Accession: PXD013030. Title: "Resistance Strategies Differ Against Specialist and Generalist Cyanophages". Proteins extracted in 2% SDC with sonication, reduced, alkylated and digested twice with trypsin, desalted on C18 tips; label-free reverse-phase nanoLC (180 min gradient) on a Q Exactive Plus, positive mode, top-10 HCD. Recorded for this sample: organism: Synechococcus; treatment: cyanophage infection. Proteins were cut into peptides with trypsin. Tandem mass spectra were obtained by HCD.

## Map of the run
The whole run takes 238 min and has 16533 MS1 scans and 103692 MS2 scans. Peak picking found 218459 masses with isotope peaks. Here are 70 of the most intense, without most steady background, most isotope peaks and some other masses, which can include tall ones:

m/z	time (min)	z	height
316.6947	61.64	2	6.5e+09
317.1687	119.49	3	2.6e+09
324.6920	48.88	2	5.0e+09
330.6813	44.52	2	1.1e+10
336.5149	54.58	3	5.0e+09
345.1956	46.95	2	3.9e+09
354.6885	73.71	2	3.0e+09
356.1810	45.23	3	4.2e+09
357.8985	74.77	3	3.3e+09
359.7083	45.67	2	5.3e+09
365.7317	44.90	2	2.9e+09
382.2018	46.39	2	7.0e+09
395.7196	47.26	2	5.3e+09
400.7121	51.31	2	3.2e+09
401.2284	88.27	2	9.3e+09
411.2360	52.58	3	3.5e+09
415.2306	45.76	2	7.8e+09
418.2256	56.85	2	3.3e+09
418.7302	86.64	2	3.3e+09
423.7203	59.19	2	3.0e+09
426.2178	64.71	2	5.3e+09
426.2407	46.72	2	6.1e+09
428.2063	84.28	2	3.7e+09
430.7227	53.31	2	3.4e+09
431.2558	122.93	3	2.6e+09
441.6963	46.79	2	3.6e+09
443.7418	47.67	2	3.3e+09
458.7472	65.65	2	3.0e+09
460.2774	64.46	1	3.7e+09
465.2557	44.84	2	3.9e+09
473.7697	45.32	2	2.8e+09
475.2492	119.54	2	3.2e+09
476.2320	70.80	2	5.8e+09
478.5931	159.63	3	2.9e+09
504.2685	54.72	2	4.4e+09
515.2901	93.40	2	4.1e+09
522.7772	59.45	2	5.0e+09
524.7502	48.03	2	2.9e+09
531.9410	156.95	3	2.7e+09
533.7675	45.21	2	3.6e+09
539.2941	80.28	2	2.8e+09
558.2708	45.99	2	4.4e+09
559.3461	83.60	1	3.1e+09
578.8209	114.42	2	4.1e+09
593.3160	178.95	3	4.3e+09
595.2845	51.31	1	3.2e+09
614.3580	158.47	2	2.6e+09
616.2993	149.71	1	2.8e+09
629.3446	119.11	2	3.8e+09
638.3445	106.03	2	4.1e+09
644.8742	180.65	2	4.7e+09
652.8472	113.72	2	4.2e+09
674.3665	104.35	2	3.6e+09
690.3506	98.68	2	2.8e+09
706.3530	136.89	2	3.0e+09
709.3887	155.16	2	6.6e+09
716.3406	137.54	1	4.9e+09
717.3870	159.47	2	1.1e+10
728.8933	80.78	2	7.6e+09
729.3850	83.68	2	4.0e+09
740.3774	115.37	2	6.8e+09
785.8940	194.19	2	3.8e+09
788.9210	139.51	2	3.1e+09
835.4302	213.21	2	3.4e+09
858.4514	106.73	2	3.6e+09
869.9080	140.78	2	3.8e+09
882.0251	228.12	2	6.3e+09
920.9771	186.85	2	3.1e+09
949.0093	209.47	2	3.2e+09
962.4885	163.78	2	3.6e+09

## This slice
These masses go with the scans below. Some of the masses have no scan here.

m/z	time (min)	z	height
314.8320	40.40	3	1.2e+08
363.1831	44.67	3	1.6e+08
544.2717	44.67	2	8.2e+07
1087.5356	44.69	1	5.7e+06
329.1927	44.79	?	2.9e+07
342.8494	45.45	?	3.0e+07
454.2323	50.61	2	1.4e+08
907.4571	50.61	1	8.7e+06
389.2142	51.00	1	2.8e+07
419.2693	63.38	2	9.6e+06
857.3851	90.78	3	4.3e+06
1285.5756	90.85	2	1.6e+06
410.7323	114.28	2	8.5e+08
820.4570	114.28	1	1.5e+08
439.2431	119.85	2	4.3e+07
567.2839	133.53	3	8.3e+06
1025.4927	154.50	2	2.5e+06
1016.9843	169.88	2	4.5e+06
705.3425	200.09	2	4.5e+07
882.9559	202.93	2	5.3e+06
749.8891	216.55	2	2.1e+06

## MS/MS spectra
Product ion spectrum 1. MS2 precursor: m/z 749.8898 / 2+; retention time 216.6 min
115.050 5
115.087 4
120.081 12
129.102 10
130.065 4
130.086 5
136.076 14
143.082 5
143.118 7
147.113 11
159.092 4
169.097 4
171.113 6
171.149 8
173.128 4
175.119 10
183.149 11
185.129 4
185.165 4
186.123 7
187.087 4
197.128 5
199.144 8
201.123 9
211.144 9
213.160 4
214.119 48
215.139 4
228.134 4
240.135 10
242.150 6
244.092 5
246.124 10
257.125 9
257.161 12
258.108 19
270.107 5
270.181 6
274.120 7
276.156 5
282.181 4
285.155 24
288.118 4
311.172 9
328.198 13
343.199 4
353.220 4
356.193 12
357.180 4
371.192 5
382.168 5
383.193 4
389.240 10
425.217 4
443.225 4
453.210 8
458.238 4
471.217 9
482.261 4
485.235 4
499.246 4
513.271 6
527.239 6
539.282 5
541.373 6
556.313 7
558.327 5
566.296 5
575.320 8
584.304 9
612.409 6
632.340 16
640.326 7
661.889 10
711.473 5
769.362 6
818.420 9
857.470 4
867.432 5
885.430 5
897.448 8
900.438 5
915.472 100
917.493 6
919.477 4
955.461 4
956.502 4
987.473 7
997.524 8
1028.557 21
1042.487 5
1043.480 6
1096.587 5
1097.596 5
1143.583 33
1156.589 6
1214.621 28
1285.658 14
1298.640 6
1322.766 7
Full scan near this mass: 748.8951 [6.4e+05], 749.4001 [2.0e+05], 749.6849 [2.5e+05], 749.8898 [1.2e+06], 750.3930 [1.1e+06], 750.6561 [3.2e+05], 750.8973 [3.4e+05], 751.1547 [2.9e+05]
Peak assignments:
ion	m/z
y1	147.113
y2	276.156
y3	389.240
y4	575.320
y5	632.340
y6	818.420
y7	915.472
y7(2+)	458.238
y8	1028.557
y9	1143.583
y10	1214.621
y11	1285.658
b2	115.050
b3	214.119
b4	285.155
b5	356.193
b6	471.217
b7	584.304
b9	867.432
y1-H2O	129.102
y1-NH3	130.086
b6-H2O	453.210
b7-H2O	566.296
a3	186.123
a4	257.161
a5	328.198
a6	443.225
a7	556.313
int(AA-CO)	115.087
int(AA)	143.082
int(VA-CO)	143.118
int(VA)	171.113
int(LP-CO)	183.149
int(LP)	211.144
int(GVA)	228.134
int(VAA)	242.150
int(AAD)	258.108
int(VAAD)	357.180
int(AADL)	371.192
int(PWGW)	527.239
int(PWGWL)	640.326
int(PWGWLE)	769.362
Imm-W	159.092
Plausible peptides: {"GGVAADLPWGWLEK": "high, 99%"}

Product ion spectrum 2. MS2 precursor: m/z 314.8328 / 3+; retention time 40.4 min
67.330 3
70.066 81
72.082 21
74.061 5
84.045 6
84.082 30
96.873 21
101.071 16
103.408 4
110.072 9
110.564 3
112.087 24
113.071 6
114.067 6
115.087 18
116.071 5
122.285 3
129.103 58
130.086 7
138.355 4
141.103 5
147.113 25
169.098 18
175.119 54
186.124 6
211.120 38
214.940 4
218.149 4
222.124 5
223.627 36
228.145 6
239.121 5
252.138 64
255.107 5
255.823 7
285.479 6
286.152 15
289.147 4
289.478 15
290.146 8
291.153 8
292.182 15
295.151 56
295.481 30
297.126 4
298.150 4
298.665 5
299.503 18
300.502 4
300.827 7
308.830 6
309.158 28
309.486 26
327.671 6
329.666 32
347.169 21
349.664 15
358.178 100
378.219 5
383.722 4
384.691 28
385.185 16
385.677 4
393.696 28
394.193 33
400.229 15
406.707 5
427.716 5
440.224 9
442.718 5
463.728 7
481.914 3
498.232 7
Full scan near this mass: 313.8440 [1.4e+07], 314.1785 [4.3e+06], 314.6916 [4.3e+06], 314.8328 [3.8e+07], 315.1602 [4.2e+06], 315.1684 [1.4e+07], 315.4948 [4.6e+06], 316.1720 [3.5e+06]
Peak assignments:
ion	m/z
y1	175.119
y2	290.146
y3	347.169
y4(2+)	252.138
y6(2+)	358.178
y6(3+)	239.121
y7(3+)	291.153
b2	228.145
b4	440.224
b5(2+)	298.665
b7(2+)	384.691
y6-NH3(2+)	349.664
y7-NH3(2+)	427.716
b2-NH3	211.120
precursor-H2O(3+)	308.830
precursor-NH3(3+)	309.158
Imm-P	70.066
Imm-R-NH3	112.087
Plausible peptides: {"ARPDRGDR": "fairly high, 90%"}

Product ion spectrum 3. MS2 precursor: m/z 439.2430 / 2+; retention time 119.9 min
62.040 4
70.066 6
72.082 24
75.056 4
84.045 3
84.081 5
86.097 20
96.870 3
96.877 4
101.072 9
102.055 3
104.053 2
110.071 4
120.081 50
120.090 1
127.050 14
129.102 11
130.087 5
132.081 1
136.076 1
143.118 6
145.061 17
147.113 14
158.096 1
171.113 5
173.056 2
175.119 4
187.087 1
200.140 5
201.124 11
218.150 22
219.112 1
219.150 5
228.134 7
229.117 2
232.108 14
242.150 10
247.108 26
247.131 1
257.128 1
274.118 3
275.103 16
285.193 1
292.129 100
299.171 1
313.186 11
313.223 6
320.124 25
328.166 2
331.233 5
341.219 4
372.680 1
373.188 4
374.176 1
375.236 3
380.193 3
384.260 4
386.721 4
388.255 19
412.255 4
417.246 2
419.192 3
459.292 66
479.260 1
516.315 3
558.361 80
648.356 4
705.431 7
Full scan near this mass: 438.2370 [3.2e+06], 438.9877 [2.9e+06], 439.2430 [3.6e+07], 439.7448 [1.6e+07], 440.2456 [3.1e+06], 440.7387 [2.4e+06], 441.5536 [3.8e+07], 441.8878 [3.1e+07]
Peak assignments:
ion	m/z
y1	147.113
y2	218.150
y3	331.233
y4	388.255
y5	459.292
y6	558.361
y7	705.431
b1	173.056
b2	320.124
b3	419.192
y1-H2O	129.102
y1-NH3	130.087
y2-H2O	200.140
y2-NH3	201.124
y3-H2O	313.223
a1	145.061
a2	292.129
int(VA-CO)	143.118
int(VA)	171.113
int(VAG)	228.134
int(AGL)	242.150
int(AGLA)	313.186
int(VAGL)	341.219
Imm-V	72.082
Imm-K-NH3	84.081
Imm-L/I	86.097
Imm-F	120.081
Plausible peptides: {"(+57.02)-DFVAGLAK": "medium, 80%", "D(+57.02)FVAGLAK": "very low, 5%"}
These differ only in where the modification sits.

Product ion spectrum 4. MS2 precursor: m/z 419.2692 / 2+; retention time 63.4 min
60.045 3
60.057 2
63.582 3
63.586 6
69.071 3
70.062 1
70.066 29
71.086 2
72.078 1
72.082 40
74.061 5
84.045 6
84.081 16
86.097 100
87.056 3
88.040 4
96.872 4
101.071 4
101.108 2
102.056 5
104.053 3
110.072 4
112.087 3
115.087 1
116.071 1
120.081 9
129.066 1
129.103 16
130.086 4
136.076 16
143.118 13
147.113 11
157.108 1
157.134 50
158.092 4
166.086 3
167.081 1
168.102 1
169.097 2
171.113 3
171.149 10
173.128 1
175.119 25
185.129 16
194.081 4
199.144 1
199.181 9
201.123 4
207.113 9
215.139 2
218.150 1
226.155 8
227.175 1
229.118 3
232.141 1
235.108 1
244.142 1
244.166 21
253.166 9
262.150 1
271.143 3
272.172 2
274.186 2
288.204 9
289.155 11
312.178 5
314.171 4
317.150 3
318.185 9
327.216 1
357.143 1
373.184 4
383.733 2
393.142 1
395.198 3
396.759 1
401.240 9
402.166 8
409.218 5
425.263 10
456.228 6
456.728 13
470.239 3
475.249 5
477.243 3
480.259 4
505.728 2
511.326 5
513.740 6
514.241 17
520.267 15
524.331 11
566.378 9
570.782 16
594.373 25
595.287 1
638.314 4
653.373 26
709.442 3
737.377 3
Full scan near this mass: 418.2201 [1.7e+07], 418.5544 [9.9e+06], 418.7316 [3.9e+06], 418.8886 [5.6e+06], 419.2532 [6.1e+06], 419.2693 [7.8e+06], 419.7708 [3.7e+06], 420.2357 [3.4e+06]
Peak assignments: no assignments
Plausible peptides: no confident match

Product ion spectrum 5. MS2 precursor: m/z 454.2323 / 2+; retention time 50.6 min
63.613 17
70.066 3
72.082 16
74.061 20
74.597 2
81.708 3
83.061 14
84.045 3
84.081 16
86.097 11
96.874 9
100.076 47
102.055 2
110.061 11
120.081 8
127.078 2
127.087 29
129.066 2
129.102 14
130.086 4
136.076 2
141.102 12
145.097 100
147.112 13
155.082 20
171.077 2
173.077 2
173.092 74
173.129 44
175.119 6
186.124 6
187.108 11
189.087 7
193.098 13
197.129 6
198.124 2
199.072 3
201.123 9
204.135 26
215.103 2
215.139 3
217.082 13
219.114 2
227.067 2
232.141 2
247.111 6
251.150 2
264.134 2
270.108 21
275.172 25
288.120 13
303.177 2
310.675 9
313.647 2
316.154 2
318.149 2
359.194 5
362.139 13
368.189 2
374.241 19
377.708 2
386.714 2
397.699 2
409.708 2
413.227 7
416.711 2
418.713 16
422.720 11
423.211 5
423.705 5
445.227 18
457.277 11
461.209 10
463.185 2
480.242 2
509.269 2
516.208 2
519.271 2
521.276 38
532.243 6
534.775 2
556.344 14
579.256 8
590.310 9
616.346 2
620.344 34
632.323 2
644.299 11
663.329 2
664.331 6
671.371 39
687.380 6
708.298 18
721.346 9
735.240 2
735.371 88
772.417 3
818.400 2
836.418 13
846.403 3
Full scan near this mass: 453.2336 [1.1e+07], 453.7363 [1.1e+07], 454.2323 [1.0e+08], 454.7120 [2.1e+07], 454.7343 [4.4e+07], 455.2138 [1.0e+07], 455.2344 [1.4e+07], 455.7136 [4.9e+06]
Peak assignments:
ion	m/z
y1	147.112
y2	204.135
y3	275.172
y4	374.241
y5	521.276
y6	620.344
y6(2+)	310.675
y7	735.371
y7(2+)	368.189
y8	836.418
y8(2+)	418.713
b2	173.092
b3	288.120
y1-H2O	129.102
y1-NH3	130.086
y2-H2O	186.124
y2-NH3	187.108
y5-CH4SO	457.277
y6-CH4SO	556.344
y7-CH4SO	671.371
y8-CH4SO	772.417
y8-CH4SO(2+)	386.714
y8-H2O(2+)	409.708
b2-H2O	155.082
b3-H2O	270.108
b5-H2O	516.208
a2	145.097
precursor-H2O(2+)	445.227
int(AG)	129.066
int(TD-CO)	189.087
int(TD-H2O)	199.072
int(DV)	215.103
int(TD)	217.082
int(VM(+15.99))	247.111
int(M(+15.99)VA)	318.149
int(DVM(+15.99))	362.139
int(DVM(+15.99)V)	461.209
int(TDVM(+15.99))	463.185
Imm-V	72.082
Imm-T	74.061
Imm-K-NH3	84.081
Plausible peptides: {"ATDVM(+15.99)VAGK": "high, 99%"}

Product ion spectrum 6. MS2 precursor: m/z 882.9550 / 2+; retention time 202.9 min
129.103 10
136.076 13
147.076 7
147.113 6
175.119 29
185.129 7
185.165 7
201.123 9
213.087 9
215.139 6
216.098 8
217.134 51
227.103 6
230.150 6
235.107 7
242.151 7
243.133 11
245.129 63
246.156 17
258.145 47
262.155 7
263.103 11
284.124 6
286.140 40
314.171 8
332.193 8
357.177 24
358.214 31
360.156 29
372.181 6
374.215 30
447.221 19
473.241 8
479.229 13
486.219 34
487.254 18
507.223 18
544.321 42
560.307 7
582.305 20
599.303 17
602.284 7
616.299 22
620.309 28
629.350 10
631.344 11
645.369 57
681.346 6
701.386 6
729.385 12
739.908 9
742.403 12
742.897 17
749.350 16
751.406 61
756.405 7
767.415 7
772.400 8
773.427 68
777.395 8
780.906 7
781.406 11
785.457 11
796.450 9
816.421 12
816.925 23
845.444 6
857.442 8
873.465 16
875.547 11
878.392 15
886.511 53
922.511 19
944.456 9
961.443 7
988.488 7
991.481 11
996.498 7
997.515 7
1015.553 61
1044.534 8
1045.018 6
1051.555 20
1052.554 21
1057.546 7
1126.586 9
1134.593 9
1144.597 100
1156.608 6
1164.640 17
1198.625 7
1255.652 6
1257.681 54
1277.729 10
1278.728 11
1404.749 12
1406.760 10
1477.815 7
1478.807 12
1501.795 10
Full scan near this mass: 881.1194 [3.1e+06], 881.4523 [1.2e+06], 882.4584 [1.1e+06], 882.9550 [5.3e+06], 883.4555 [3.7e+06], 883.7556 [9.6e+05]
Peak assignments:
ion	m/z
y1	175.119
y2	246.156
y3	374.215
y5	544.321
y6	645.369
y7	773.427
y8	886.511
y9	1015.553
y10	1144.597
y11	1257.681
y11(2+)	629.350
y12	1404.749
y13	1501.795
y13(2+)	751.406
b2	263.103
b3	360.156
b4	507.223
b5	620.309
b6	749.350
b7	878.392
b8	991.481
y7-NH3	756.405
y10-H2O	1126.586
y13-H2O(2+)	742.403
y13-NH3(2+)	742.897
a2	235.107
a4	479.229
int(DP)	213.087
int(LE-CO)	215.139
int(PF-CO)	217.134
int(LQ)	242.151
int(LE)	243.133
int(PF)	245.129
int(PFL)	358.214
int(DPFL)	473.241
int(PFLE)	487.254
int(PFLEE)	616.299
int(PFLEEL)	729.385
Plausible peptides: {"FDPFLEELQTGIQAR selected as M+1": "high, 99%"}

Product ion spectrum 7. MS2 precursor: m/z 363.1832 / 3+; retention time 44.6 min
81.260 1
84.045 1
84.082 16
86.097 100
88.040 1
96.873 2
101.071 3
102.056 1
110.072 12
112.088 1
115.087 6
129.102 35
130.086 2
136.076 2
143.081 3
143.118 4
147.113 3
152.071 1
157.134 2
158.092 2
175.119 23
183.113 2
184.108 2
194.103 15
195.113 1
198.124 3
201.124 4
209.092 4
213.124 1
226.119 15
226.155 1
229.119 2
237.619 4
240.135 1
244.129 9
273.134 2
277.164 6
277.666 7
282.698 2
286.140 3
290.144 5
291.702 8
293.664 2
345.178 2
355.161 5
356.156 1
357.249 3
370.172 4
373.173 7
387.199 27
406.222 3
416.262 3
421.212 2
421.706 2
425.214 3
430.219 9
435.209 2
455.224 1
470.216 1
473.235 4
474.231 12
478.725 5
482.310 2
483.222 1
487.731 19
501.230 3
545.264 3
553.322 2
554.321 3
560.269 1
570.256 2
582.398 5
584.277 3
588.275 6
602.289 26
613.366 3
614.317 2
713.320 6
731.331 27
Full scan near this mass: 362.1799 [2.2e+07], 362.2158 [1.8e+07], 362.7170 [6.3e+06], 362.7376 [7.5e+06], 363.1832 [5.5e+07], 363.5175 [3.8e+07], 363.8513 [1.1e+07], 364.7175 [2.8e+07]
Peak assignments:
ion	m/z
y1	175.119
y2	290.144
y3	387.199
y3(2+)	194.103
y4	474.231
y4(2+)	237.619
y5	545.264
y5(2+)	273.134
y6	602.289
y7	731.331
y8(2+)	430.219
y9(2+)	487.731
b2	229.119
b6	614.317
y1-NH3	158.092
y3-NH3	370.172
y6-H2O	584.277
y7-H2O	713.320
y8-H2O(2+)	421.212
y8-NH3(2+)	421.706
y9-H2O(2+)	478.725
a2	201.124
int(DK)	244.129
int(DKE-H2O)	355.161
int(DKE)	373.173
Imm-E-H2O	84.045
Imm-K-NH3	84.082
Imm-L/I	86.097
Imm-D	88.040
Imm-E	102.056
Imm-R-NH3	112.088
Plausible peptides: {"IDKEGASPDR": "high, 99%"}

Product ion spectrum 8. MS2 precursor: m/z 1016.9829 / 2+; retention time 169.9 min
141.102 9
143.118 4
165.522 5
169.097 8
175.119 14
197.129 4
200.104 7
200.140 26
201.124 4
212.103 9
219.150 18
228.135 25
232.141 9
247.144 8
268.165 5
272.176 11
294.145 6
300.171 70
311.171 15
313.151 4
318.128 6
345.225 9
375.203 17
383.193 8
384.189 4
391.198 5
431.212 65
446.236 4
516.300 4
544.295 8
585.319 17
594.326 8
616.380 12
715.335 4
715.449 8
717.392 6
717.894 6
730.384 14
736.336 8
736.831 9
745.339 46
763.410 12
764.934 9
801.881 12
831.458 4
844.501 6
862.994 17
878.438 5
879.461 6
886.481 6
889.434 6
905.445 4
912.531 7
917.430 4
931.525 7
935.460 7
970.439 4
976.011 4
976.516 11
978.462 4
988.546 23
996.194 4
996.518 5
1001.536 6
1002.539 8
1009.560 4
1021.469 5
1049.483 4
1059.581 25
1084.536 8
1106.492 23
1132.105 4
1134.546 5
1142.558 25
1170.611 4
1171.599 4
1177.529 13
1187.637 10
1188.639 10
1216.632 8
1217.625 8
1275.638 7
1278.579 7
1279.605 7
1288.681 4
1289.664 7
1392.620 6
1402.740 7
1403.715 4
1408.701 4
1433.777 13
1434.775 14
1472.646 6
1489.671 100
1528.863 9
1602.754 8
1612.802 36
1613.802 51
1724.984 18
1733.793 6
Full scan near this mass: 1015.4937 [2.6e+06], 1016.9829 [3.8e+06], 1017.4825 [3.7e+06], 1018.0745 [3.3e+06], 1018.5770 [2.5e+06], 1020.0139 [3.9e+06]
Peak assignments:
ion	m/z
y1	175.119
y3	345.225
y8	889.434
y10	1106.492
y11	1177.529
y12	1278.579
y13	1392.620
y14	1489.671
y14(2+)	745.339
y15	1602.754
y15(2+)	801.881
y16	1733.793
b2	300.171
b3	431.212
b4	544.295
y14-NH3	1472.646
y14-H2O(2+)	736.336
y14-NH3(2+)	736.831
a2	272.176
a4	516.300
int(PNT)	313.151
int(PNTA)	384.189
Plausible peptides: {"IWMLPNTAGC(+57.02)TNAEEAVR": "high, 99%"}

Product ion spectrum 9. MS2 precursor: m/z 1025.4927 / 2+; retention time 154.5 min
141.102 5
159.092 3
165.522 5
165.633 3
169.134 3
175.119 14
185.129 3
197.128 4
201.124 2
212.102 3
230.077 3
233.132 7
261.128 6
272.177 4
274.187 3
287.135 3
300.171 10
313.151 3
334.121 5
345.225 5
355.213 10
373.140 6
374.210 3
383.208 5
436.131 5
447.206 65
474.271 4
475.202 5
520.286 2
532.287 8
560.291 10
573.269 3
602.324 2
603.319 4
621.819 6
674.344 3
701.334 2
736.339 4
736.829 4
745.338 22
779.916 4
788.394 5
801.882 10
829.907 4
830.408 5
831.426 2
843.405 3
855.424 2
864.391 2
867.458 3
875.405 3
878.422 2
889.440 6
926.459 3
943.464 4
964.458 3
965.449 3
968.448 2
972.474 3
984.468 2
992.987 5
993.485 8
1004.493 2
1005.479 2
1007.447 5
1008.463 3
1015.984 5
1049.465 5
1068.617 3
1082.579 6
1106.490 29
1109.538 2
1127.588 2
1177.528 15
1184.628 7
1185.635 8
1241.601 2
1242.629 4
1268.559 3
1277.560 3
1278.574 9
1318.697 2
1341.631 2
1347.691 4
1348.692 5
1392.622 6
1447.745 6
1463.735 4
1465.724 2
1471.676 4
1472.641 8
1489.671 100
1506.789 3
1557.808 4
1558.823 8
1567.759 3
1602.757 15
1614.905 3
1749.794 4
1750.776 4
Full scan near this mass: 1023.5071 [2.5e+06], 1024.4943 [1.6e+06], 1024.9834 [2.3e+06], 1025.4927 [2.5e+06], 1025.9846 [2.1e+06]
Peak assignments:
ion	m/z
y1	175.119
y2	274.187
y3	345.225
y4	474.271
y6	674.344
y7	788.394
y8	889.440
y9	1049.465
y10	1106.490
y11	1177.528
y12	1278.574
y13	1392.622
y14	1489.671
y14(2+)	745.338
y15	1602.757
y15(2+)	801.882
y16	1749.794
y16(2+)	875.405
y17(2+)	968.448
b2	300.171
b3	447.206
b4	560.291
b8	943.464
y14-NH3	1472.641
y14-H2O(2+)	736.339
y14-NH3(2+)	736.829
y16-CH4SO(2+)	843.405
b3-CH4SO	383.208
a2	272.177
precursor-CH4SO(2+)	992.987
precursor-H2O(2+)	1015.984
int(PN)	212.102
int(M(+15.99)L-CO)	233.132
int(M(+15.99)L)	261.128
int(NTA)	287.135
int(PNT)	313.151
int(WM(+15.99))	334.121
Imm-W	159.092
precursor-CH4SO(2+) 13C	993.485
Plausible peptides: {"IWM(+15.99)LPNTAGC(+57.02)TNAEEAVR selected as M+1": "fairly high, 90%"}

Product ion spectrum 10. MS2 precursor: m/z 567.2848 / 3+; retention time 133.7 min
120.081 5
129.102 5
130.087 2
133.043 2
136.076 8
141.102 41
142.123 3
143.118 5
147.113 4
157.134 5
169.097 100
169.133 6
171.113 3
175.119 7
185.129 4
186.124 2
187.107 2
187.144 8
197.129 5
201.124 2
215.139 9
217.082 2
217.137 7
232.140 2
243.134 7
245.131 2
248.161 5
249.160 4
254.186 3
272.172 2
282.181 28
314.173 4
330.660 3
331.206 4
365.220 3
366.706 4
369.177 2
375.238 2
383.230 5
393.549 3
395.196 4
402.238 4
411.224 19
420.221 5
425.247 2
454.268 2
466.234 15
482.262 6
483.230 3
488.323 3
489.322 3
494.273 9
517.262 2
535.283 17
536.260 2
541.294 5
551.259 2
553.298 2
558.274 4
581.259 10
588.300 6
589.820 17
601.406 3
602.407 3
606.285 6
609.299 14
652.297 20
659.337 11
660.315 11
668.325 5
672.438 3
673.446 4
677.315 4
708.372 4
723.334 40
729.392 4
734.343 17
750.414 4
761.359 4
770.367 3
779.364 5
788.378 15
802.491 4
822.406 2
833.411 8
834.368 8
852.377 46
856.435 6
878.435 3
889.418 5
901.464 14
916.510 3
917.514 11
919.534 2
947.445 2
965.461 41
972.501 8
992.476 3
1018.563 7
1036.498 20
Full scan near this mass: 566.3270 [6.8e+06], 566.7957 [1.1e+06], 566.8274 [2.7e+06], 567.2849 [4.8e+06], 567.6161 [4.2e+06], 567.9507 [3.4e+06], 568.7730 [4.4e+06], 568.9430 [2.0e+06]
Peak assignments:
ion	m/z
y1	175.119
y2	232.140
y3	331.206
y4	494.273
y5	609.299
y6	708.372
y7	822.406
y9	1036.498
b5	551.259
b7	779.364
b8	878.435
b9	992.476
b7-H2O	761.359
Imm-Y	136.076
Plausible peptides: {"ENAHVLDVNVDYVGR": "fairly high, 90%"}

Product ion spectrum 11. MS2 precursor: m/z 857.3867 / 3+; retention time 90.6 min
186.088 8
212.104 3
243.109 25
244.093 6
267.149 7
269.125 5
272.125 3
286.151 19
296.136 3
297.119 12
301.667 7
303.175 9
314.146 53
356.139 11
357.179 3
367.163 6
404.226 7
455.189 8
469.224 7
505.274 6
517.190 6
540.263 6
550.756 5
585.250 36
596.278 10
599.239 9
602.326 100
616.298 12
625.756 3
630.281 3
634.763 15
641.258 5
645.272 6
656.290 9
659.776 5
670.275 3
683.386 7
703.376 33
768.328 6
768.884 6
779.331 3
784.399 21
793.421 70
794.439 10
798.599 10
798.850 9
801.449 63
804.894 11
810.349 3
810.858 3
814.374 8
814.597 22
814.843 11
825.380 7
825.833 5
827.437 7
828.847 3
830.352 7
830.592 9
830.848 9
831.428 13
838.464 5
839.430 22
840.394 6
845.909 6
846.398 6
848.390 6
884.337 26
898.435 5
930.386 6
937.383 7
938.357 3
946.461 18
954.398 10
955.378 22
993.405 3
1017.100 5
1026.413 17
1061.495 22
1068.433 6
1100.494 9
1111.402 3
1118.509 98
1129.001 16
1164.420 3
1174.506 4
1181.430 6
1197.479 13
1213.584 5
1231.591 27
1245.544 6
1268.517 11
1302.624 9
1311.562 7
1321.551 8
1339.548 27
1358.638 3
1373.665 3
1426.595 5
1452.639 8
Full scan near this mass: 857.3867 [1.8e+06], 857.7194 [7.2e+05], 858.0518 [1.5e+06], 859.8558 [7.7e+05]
Peak assignments:
ion	m/z
y2	303.175
y3	404.226
y4	505.274
y5	602.326
y5(2+)	301.667
y6	703.376
y7	831.428
y8	946.461
y9	1061.495
y10	1118.509
y11	1231.591
y11(2+)	616.298
y12	1302.624
y13	1373.665
y23(2+)	1129.001
b2	186.088
b3	243.109
b4	314.146
b7	596.278
b9	768.328
b11	954.398
b13	1068.433
b14	1197.479
b15	1268.517
b16	1339.548
b17	1452.639
y2-NH3	286.151
y10-H2O	1100.494
y10-H2O(2+)	550.756
y11-H2O	1213.584
b4-H2O	296.136
b4-NH3	297.119
b12-H2O	993.405
b16-H2O	1321.551
a16	1311.562
int(DQ)	244.093
int(EAA)	272.125
int(ALGD)	357.179
int(PGQGD)	455.189
Plausible peptides: {"GQGAPGQGDGEGGEAALGDDQTPTTQR": "high, 99%"}

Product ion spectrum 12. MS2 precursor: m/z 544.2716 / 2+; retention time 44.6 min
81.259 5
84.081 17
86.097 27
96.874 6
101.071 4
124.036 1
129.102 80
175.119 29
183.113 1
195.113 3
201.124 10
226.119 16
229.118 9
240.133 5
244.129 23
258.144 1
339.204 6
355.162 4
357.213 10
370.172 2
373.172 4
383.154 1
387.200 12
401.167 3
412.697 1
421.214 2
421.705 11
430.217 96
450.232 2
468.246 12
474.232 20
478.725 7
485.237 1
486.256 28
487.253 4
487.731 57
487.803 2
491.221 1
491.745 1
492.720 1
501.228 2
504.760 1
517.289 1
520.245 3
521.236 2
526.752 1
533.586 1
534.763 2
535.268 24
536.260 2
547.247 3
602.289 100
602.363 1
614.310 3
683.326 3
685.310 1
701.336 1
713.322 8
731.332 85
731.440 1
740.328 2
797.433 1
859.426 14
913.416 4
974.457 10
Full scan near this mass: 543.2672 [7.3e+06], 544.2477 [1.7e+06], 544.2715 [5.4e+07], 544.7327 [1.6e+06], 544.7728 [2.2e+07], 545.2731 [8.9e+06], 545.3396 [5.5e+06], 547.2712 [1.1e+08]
The same neutral mass as scan 7, in a different charge state and at about the same time. The peaks in common include that scan's b6, y1, y3, y4, y6, y7, y8(2+) and y9(2+).
Peak assignments:
ion	m/z
y1	175.119
y3	387.200
y4	474.232
y6	602.289
y7	731.332
y8	859.426
y8(2+)	430.217
y9	974.457
y9(2+)	487.731
b2	229.118
b3	357.213
b4	486.256
b6	614.310
y3-NH3	370.172
y7-H2O	713.322
y8-H2O(2+)	421.214
y8-NH3(2+)	421.705
y9-H2O(2+)	478.725
b3-H2O	339.204
b4-H2O	468.246
a2	201.124
precursor-H2O(2+)	535.268
int(KE-H2O)	240.133
int(DK)	244.129
int(KE)	258.144
int(DKE-H2O)	355.162
int(DKE)	373.172
Imm-K-NH3	84.081
Imm-L/I	86.097
Plausible peptides: {"IDKEGASPDR": "high, 99%"}

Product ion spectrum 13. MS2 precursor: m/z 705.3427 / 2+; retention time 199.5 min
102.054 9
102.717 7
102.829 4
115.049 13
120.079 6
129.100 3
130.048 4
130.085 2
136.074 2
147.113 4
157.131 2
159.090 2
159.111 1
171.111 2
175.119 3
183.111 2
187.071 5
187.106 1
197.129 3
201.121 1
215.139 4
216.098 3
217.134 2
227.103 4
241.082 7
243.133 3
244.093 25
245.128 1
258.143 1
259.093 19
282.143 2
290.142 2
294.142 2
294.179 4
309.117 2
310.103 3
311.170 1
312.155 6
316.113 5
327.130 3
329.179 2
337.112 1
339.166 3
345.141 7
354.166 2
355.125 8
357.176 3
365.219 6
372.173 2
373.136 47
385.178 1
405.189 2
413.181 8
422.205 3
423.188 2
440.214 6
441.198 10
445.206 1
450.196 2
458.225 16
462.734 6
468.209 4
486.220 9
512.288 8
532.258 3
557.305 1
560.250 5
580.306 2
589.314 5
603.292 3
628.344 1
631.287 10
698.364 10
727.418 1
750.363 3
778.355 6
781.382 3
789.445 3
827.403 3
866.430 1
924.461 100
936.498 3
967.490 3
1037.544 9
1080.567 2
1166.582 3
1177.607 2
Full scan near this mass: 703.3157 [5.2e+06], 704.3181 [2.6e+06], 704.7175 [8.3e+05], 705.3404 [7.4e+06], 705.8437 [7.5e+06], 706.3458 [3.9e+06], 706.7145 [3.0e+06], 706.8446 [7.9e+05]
Peak assignments:
ion	m/z
y1	147.113
y2	294.179
y3	365.219
y4	512.288
y5	698.364
y6	827.403
y7	924.461
y7(2+)	462.734
y8	1037.544
y9	1166.582
b2	115.049
b3	244.093
b4	373.136
b5	486.220
y1-H2O	129.100
y1-NH3	130.085
b4-H2O	355.125
b5-H2O	468.209
a3	216.098
a4	345.141
a5	458.225
int(GE)	187.071
int(EI-CO)	215.139
int(PE)	227.103
int(EE-H2O)	241.082
int(EI)	243.133
int(EE)	259.093
int(GEE)	316.113
int(WFA)	405.189
int(PEW)	413.181
int(PEWF)	560.250
int(PEWFA)	631.287
int(PEWFAF)	778.355
Imm-E	102.054
Imm-F	120.079
Imm-W	159.090
Plausible peptides: {"GGEEIPEWFAFK": "high, 99%"}

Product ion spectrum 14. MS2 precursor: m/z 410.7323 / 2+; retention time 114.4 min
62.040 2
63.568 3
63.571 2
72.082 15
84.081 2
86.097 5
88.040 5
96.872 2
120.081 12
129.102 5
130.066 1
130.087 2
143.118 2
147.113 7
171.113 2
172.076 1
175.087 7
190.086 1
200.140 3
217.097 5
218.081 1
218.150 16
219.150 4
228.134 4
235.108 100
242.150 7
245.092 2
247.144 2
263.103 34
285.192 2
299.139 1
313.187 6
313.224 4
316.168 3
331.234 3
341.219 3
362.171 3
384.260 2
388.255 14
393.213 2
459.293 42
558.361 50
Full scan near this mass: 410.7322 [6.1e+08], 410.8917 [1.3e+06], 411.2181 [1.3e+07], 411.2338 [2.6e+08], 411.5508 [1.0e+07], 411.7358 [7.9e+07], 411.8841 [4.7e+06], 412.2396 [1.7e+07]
Peak assignments:
ion	m/z
y1	147.113
y2	218.150
y3	331.234
y4	388.255
y5	459.293
y6	558.361
b2	263.103
b3	362.171
y1-H2O	129.102
y1-NH3	130.087
y2-H2O	200.140
y3-H2O	313.224
b2-H2O	245.092
a1	88.040
a2	235.108
int(VA-CO)	143.118
int(VA)	171.113
int(FV-CO)	219.150
int(VAG)	228.134
int(AGL)	242.150
int(FV)	247.144
int(AGLA)	313.187
int(VAGL)	341.219
Imm-V	72.082
Imm-K-NH3	84.081
Imm-L/I	86.097
Imm-F	120.081
Plausible peptides: {"DFVAGLAK": "high, 99%"}

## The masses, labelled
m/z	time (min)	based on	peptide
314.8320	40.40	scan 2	ARPDRGDR
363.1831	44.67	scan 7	IDKEGASPDR
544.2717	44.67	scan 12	IDKEGASPDR
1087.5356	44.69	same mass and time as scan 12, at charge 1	IDKEGASPDR
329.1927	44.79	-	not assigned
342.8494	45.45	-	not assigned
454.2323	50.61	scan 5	ATDVM(+15.99)VAGK
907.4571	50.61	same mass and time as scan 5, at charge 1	ATDVM(+15.99)VAGK
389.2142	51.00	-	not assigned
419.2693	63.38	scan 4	not assigned
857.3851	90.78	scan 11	GQGAPGQGDGEGGEAALGDDQTPTTQR
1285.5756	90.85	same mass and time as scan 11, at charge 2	GQGAPGQGDGEGGEAALGDDQTPTTQR
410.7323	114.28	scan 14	DFVAGLAK
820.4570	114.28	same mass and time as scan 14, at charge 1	DFVAGLAK
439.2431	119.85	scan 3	(+57.02)-DFVAGLAK (site uncertain)
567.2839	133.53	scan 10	ENAHVLDVNVDYVGR
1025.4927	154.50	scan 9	IWM(+15.99)LPNTAGC(+57.02)TNAEEAVR selected as M+1
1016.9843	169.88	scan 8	IWMLPNTAGC(+57.02)TNAEEAVR
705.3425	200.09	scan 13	GGEEIPEWFAFK
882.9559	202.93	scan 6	FDPFLEELQTGIQAR selected as M+1
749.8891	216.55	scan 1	GGVAADLPWGWLEK